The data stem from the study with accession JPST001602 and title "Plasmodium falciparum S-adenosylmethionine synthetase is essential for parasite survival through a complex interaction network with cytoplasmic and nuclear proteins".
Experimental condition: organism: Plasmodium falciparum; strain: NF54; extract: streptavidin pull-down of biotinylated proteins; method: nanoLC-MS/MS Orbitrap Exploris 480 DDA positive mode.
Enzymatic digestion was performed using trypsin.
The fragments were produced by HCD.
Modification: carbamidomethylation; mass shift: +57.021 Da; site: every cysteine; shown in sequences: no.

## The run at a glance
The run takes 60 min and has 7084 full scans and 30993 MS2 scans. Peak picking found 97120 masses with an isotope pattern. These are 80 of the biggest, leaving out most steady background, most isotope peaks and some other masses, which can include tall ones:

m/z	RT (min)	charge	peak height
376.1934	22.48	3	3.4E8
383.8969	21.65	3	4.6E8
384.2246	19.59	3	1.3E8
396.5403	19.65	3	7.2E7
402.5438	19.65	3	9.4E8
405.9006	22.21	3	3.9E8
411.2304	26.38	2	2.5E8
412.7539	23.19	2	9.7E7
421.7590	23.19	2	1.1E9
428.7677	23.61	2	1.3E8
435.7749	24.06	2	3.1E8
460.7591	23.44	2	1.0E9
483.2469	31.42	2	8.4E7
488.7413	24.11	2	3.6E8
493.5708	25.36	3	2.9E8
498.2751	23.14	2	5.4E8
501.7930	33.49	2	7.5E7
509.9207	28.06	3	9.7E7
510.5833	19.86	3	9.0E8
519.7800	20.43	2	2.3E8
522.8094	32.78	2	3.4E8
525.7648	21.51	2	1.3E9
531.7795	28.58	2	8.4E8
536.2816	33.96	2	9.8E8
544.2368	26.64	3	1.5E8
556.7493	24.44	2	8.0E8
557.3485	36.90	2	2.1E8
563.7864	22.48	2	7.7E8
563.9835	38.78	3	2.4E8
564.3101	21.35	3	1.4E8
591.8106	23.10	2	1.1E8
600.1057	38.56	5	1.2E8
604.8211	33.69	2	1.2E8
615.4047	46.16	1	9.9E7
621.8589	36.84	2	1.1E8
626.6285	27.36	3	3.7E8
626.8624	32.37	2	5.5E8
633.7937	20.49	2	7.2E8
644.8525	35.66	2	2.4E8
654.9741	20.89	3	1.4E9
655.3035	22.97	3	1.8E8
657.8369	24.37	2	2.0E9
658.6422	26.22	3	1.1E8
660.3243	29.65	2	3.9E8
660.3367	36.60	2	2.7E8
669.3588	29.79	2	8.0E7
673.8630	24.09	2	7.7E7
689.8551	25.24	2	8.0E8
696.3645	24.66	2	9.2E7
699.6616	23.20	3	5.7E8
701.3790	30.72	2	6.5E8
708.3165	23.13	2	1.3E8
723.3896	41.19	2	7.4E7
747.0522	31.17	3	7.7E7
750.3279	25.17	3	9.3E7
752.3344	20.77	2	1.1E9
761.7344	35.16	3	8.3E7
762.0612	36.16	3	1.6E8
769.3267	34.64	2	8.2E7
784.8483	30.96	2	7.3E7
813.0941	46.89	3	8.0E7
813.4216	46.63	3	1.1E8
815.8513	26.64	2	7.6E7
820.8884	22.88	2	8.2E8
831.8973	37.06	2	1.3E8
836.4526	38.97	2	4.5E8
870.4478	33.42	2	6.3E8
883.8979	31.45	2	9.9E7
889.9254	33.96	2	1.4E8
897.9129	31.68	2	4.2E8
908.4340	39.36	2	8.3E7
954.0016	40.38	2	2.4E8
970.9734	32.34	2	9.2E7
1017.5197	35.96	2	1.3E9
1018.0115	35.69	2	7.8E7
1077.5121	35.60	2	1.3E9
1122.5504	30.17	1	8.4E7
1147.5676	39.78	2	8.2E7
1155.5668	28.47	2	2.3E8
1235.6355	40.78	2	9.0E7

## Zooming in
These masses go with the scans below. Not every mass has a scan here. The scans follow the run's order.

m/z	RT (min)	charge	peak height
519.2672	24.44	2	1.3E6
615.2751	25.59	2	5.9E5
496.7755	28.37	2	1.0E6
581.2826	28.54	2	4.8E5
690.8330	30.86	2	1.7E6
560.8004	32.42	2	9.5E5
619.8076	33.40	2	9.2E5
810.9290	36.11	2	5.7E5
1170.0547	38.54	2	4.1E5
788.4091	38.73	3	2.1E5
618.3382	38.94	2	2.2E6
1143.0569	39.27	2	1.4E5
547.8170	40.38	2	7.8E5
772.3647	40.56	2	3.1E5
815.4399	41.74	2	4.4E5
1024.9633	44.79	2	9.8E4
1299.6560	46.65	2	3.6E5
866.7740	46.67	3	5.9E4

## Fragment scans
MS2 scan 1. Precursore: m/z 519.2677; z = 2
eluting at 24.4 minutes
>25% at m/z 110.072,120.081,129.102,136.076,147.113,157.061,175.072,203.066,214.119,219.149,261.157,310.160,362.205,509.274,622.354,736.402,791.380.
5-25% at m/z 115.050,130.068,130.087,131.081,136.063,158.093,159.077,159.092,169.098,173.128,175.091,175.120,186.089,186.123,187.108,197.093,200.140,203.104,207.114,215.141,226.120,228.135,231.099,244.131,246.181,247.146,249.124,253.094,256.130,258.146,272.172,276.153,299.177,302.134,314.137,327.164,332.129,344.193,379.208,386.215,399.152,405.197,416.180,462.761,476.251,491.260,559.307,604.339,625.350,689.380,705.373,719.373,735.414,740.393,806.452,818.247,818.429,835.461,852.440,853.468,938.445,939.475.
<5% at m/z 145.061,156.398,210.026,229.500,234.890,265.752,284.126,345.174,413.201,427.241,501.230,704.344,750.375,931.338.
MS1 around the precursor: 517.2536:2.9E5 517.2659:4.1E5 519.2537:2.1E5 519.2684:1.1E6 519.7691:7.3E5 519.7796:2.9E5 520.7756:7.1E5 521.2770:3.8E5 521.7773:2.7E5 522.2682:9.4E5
Assignments:
- y1, 147.113
- y2, 261.157
- y3, 362.205
- y4, 509.274
- y5, 622.354
- y6, 736.402
- y7, 835.461
- b2, 203.066
- b3, 302.134
- b4, 416.180
- y1-H2O, 129.102
- y1-NH3, 130.087
- y2-NH3, 244.131
- y3-H2O, 344.193
- y3-NH3, 345.174
- y4-H2O, 491.260
- y6-NH3, 719.373
- b3-H2O, 284.126
- b4-NH3, 399.152
- a2, 175.072
- int. VN-CO, 186.123
- int. NI-CO, 200.140
- int. VN, 214.119
- int. NI, 228.135
- int. FT, 249.124
- int. NIFT, 476.251
- imm. F, 120.081
ID: SDVNIFTNK, 99%

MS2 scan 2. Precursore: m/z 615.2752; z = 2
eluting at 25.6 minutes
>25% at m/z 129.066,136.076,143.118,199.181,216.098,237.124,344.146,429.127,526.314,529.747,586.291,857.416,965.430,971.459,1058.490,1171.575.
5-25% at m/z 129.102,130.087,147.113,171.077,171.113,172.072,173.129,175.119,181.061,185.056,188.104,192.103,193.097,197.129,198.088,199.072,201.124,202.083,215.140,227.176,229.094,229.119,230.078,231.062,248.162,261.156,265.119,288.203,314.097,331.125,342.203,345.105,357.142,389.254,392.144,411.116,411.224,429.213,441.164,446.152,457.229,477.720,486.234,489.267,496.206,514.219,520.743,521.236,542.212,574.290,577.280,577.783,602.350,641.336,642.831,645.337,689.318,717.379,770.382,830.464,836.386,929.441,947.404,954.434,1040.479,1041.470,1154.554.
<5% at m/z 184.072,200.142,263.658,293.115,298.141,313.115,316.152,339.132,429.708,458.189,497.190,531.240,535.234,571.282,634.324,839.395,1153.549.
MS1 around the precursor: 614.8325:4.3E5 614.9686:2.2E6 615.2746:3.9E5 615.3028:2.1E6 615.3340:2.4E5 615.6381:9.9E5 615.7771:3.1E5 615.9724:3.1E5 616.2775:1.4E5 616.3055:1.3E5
Assignments:
- y1, 147.113
- y2, 248.162
- y3, 411.224
- y4, 574.290
- y5, 689.318
- y6, 836.386
- y7, 965.430
- b2, 265.119
- y1-H2O, 129.102
- y1-NH3, 130.087
- a2, 237.124
- imm. Y, 136.076
ID: TYEFDYYTK, 99%
Further peaks fit a co-eluting peptide: TNDDLLLSNSEDHTIR, 3+, precursor 614.97. Ions: y1 175.119, b2 216.098, y2 288.203, b3 331.125, y3 389.254, b4 446.152, y4 526.314, y5 641.336, y6 770.382, y7 857.416, y8 971.459, y9 1058.490, y10 1171.575

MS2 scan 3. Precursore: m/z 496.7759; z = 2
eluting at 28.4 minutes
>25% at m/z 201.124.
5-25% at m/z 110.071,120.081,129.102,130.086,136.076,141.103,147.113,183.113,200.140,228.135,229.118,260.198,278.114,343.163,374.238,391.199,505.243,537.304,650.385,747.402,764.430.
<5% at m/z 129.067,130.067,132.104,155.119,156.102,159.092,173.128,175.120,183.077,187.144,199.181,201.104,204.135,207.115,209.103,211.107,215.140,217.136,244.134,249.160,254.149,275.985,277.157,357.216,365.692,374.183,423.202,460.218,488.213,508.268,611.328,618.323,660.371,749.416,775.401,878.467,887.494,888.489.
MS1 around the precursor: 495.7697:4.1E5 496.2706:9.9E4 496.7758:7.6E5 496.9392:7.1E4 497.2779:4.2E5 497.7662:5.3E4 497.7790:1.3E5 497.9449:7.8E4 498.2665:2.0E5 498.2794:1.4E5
Assignments:
- y1, 147.113
- y2, 260.198
- y3, 374.238
- y4, 537.304
- y5, 650.385
- y6, 764.430
- b2, 229.118
- b3, 343.163
- y1-H2O, 129.102
- y1-NH3, 130.086
- y3-NH3, 357.216
- y6-NH3, 747.402
- b2-H2O, 211.107
- a2, 201.124
- int. IN-CO, 200.140
- int. IN, 228.135
- int. IY-CO, 249.160
- int. IY, 277.157
- int. YN, 278.114
- int. NIY, 391.199
- int. NIYN, 505.243
- imm. Y, 136.076
ID: DINIYNIK, 98%

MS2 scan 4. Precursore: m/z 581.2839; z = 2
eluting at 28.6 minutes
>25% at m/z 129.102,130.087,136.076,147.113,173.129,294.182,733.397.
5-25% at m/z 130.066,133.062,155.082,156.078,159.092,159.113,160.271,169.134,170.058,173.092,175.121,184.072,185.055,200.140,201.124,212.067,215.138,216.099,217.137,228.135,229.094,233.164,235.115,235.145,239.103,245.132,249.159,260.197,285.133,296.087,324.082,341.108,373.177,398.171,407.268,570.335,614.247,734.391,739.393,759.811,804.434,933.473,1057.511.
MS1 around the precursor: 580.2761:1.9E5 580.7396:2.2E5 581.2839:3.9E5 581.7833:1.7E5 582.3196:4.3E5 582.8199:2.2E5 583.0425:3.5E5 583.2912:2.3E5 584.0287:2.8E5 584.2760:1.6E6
Assignments:
- y1, 147.113
- y2, 294.182
- y3, 407.268
- y4, 570.335
- y5, 733.397
- y6, 804.434
- y7, 933.473
- b2, 229.094
- y1-H2O, 129.102
- y1-NH3, 130.087
- b2-NH3, 212.067
- b3-NH3, 341.108
- int. AYY, 398.171
- imm. Y, 136.076
ID: NNEAYYIFK, 99%

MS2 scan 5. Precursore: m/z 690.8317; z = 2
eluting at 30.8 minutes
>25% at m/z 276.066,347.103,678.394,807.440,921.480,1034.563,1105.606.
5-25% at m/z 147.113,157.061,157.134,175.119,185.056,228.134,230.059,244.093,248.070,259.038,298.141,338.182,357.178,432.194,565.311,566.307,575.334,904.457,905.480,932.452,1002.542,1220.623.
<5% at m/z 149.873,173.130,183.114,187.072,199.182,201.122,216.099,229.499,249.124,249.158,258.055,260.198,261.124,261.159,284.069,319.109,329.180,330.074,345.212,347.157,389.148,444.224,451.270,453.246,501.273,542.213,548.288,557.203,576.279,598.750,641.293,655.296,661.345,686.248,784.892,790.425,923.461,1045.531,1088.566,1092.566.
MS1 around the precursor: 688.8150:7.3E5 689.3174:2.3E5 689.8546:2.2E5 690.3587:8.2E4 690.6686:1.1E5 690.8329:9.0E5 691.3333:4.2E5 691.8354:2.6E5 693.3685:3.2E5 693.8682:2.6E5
Assignments:
- y1, 175.119
- y2, 338.182
- y3, 451.270
- y4, 565.311
- y5, 678.394
- y6, 807.440
- y7, 921.480
- y8, 1034.563
- y9, 1105.606
- y10, 1220.623
- b2, 276.066
- b3, 347.103
- y4-NH3, 548.288
- y7-NH3, 904.457
- y9-NH3, 1088.566
- b2-H2O, 258.055
- b5-NH3, 557.203
- b6-NH3, 686.248
- a2, 248.070
- a3, 319.109
- int. DA, 187.072
- int. NE-CO, 216.099
- int. LN, 228.134
- int. NE, 244.093
- int. LNE, 357.178
ID: CDALNELNLYR, 99%

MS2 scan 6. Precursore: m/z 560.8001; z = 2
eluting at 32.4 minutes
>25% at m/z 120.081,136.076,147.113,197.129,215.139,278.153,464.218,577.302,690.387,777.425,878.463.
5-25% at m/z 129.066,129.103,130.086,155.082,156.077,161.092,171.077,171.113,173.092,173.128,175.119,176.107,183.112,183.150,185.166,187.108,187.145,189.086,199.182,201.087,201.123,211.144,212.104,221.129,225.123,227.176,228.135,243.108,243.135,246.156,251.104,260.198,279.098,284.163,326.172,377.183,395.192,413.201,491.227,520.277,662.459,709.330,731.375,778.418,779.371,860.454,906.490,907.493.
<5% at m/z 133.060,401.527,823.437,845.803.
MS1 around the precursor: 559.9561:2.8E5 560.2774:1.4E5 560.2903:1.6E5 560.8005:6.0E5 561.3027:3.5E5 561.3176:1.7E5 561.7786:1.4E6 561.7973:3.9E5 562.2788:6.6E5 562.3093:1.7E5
Assignments:
- y1, 147.113
- y2, 278.153
- y4, 464.218
- y5, 577.302
- y6, 690.387
- y7, 777.425
- y8, 878.463
- b2, 243.135
- y1-H2O, 129.103
- y1-NH3, 130.086
- y8-H2O, 860.454
- b2-H2O, 225.123
- b3-H2O, 326.172
- b4-H2O, 413.201
- a2, 215.139
- int. TS-CO, 161.092
- int. TS-H2O, 171.077
- int. LG, 171.113
- int. SL-CO, 173.128
- int. SL-H2O, 183.112
- int. TS, 189.086
- int. LL-CO, 199.182
- int. SL, 201.123
- int. LL, 227.176
ID: EITSLLGEMK, 99%

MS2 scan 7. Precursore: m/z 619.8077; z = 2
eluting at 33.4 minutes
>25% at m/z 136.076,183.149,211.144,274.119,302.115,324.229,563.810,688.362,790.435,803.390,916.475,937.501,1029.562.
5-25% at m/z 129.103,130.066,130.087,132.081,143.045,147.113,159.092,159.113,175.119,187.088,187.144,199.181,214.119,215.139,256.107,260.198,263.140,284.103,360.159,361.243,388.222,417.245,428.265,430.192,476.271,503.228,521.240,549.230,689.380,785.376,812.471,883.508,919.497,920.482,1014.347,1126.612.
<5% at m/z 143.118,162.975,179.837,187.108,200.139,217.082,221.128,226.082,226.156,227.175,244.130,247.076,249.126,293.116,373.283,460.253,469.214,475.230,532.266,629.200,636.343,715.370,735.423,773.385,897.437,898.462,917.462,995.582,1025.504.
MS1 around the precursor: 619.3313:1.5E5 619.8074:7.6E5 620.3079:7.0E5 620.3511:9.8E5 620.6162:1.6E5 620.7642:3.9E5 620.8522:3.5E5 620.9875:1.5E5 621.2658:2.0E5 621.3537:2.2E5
Assignments:
- y1, 147.113
- y2, 260.198
- y3, 361.243
- y4, 476.271
- y6, 689.380
- y7, 790.435
- y8, 937.501
- b2, 302.115
- y1-H2O, 129.103
- y1-NH3, 130.087
- y8-H2O, 919.497
- y8-NH3, 920.482
- y8-H2O++, 460.253
- b2-H2O, 284.103
- a2, 274.119
- int. TNVD, 430.192
- imm. W, 159.092
ID: DWFTNVDTIK, 99%

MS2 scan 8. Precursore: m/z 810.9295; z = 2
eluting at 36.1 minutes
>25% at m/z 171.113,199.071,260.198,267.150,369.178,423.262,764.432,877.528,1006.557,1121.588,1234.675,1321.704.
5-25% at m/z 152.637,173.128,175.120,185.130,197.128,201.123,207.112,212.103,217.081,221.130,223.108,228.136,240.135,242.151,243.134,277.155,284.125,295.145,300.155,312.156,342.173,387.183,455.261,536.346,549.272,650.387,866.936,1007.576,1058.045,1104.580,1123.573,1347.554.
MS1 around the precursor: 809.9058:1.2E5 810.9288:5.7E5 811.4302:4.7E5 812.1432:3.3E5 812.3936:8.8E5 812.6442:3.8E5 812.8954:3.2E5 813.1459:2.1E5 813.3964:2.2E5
Assignments:
- y2, 260.198
- y3, 423.262
- y4, 536.346
- y5, 650.387
- y6, 764.432
- y7, 877.528
- y8, 1006.557
- y9, 1121.588
- y10, 1234.675
- y11, 1321.704
- b2, 171.113
- b3, 300.155
- b4, 387.183
- b4-H2O, 369.178
- int. SI-CO, 173.128
- int. ES-H2O, 199.071
- int. SI, 201.123
- int. ES, 217.081
- int. LN, 228.136
- int. LE, 243.134
- int. LY, 277.155
- int. LNNL, 455.261
ID: GLESIDELNNLYLK, 99%

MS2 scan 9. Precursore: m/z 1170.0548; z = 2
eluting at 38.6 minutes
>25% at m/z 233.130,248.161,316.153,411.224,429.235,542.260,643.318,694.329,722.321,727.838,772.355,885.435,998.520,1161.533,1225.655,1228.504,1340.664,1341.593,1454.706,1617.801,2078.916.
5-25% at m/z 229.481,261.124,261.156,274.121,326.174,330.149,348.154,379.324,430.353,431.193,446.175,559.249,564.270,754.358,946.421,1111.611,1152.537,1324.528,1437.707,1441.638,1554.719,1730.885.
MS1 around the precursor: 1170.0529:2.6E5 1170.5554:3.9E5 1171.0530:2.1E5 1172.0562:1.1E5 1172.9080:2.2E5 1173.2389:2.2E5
Assignments:
- y2, 248.161
- y3, 411.224
- y4, 542.260
- y5, 643.318
- y6, 772.355
- y7, 885.435
- y8, 998.520
- y9, 1111.611
- y10, 1225.655
- y11, 1340.664
- y12, 1454.706
- y13, 1617.801
- y14, 1730.885
- b2, 261.124
- b3, 348.154
- b6, 722.321
- b10, 1228.504
- b11, 1341.593
- y6-H2O, 754.358
- y12-NH3, 1437.707
- b3-H2O, 330.149
- b4-H2O, 431.193
- b11-NH3, 1324.528
- a2, 233.130
- parent-NH3++, 1161.533
- int. CL, 274.121
ID: YPSTCLYNDNIIIETMYTK, 99%

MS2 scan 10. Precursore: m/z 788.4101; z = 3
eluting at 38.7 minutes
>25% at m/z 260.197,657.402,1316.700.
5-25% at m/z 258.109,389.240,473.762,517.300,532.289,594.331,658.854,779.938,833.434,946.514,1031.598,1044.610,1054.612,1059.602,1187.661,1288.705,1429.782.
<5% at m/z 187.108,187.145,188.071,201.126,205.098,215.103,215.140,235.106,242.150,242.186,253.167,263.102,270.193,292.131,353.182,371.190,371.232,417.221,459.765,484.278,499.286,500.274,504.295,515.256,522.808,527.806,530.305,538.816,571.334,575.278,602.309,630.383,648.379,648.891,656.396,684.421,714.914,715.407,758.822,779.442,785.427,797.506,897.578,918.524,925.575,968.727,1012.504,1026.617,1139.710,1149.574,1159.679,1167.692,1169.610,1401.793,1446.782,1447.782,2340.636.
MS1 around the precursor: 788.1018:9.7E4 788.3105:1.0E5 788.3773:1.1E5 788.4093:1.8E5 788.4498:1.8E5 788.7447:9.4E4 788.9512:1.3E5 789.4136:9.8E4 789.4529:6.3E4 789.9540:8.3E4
Assignments:
- y8, 946.514
- y8++, 473.762
- y9, 1059.602
- y9++, 530.305
- y10, 1187.661
- y10++, 594.331
- y11, 1316.700
- y11++, 658.854
- y12, 1429.782
- b8-H2O++, 515.256
- int. IEQ-H2O, 353.182
- int. IEQ, 371.190
- int. IIEQ, 484.278
ID: YVNFCHIIEQLDILDSQKK, 80%; or YVNFCHIIEQLIDLDSQKK, 5%

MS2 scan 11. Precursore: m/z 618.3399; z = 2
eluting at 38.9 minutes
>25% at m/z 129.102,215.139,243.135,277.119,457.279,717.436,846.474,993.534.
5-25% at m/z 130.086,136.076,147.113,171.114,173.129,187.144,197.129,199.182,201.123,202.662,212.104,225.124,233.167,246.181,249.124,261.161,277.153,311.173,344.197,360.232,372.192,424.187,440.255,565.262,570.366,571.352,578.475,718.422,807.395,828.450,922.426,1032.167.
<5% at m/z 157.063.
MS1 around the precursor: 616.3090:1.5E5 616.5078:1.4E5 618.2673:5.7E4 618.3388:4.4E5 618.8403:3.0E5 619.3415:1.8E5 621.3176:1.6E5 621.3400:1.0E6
Assignments:
- y1, 147.113
- y2, 246.181
- y4, 457.279
- y5, 570.366
- y6, 717.436
- y7, 846.474
- y8, 993.534
- b2, 243.135
- y1-H2O, 129.102
- y1-NH3, 130.086
- y4-NH3, 440.255
- y7-H2O, 828.450
- b2-H2O, 225.124
- b3-H2O, 372.192
- a2, 215.139
- int. PN, 212.104
- int. LF-CO, 233.167
- int. FE-CO, 249.124
- int. LF, 261.161
- int. FE, 277.119
- int. PNV, 311.173
- int. FEF, 424.187
ID: ELFEFLPNVK, 99%

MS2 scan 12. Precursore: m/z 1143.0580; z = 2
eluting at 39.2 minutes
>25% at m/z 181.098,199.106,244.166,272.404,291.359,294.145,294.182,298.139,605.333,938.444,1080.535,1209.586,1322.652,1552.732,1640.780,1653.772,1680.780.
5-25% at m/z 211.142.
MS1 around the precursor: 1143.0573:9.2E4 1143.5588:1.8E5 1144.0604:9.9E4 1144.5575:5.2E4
Assignments:
- y2, 294.145
- y5, 605.333
- b9, 1080.535
- b10, 1209.586
- b11, 1322.652
- b14, 1680.780
- int. PT-H2O, 181.098
- int. PT, 199.106
ID: EIFVHPEDIELDNEPTLFQ, 90%

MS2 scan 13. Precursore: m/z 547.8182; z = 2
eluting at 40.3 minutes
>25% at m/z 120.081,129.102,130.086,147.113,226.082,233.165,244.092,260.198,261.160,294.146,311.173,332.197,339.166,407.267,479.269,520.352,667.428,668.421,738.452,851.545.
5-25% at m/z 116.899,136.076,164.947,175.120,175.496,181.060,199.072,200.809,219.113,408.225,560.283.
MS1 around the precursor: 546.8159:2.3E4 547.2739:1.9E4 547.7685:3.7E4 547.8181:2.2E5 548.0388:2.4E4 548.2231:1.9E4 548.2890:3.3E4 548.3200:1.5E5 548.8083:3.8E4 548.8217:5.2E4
Assignments:
- y1, 147.113
- y2, 260.198
- y3, 407.267
- y4, 520.352
- y5, 667.428
- y6, 738.452
- y7, 851.545
- b2, 244.092
- y1-H2O, 129.102
- y1-NH3, 130.086
- b2-H2O, 226.082
- b3-H2O, 339.166
- int. AF, 219.113
- int. FI-CO, 233.165
- int. FI, 261.160
- int. IAF, 332.197
- int. AFIF, 479.269
- imm. F, 120.081
ID: ENIAFIFLK, 99%

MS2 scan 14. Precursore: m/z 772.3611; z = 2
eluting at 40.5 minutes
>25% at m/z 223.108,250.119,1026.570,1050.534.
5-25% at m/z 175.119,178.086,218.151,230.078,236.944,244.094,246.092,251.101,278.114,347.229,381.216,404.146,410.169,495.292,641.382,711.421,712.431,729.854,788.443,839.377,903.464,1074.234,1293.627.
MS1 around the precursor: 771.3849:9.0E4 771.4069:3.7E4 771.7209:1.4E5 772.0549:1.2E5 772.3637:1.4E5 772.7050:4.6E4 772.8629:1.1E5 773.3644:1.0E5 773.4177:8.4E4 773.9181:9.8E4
Assignments:
- y2, 218.151
- y3, 381.216
- y6, 788.443
- y7, 903.464
- y8, 1050.534
- y10, 1293.627
- b2, 251.101
- a2, 223.108
- int. NE, 244.094
- int. YN-CO, 250.119
- int. YN, 278.114
ID: SYNEFDFFLYAK, 99%

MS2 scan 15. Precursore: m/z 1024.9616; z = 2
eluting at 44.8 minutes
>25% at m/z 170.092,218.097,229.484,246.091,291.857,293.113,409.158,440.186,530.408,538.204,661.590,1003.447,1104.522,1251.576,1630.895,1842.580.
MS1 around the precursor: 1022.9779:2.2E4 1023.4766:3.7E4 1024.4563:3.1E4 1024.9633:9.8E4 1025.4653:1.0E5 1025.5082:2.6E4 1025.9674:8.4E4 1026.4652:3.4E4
Assignments:
- y8, 1003.447
- y9, 1104.522
- y10, 1251.576
- b2, 246.091
- b3, 409.158
- b4, 538.204
- a2, 218.097
- int. YE, 293.113
- int. YEF, 440.186
ID: NMYEFIFTGMDNYLYK, 90%

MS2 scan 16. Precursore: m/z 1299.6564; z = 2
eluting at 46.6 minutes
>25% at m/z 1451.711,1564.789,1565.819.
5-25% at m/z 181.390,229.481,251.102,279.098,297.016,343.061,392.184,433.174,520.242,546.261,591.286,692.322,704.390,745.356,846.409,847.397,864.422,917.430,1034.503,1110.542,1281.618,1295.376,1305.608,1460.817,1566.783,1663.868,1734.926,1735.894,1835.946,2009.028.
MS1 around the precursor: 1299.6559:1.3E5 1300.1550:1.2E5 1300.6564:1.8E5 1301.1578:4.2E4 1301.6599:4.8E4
Assignments:
- y6, 704.390
- y9, 1110.542
- y12, 1451.711
- y13, 1564.789
- y14, 1663.868
- y15, 1734.926
- y16, 1835.946
- b2, 279.098
- b3, 392.184
- b4, 520.242
- b5, 591.286
- b6, 692.322
- b8, 864.422
- b10, 1034.503
- b7-H2O, 745.356
- b8-H2O, 846.409
- b8-NH3, 847.397
- b9-H2O, 917.430
- a2, 251.102
ID: DYIQATATAVLPMLNYELSDEIK, 99%

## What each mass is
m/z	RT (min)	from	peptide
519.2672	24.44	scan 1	SDVNIFTNK
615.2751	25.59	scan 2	TYEFDYYTK
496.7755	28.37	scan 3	DINIYNIK
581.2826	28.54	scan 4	NNEAYYIFK
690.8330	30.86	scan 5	CDALNELNLYR
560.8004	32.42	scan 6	EITSLLGEMK
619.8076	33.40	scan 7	DWFTNVDTIK
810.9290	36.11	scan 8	GLESIDELNNLYLK
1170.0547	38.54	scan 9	YPSTCLYNDNIIIETMYTK
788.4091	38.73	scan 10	YVNFCHIIEQLDILDSQKK (uncertain)
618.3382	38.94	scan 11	ELFEFLPNVK
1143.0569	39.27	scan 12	EIFVHPEDIELDNEPTLFQ
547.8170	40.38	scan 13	ENIAFIFLK
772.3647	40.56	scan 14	SYNEFDFFLYAK
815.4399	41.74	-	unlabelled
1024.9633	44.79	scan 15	NMYEFIFTGMDNYLYK
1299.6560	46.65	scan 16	DYIQATATAVLPMLNYELSDEIK
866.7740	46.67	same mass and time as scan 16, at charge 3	DYIQATATAVLPMLNYELSDEIK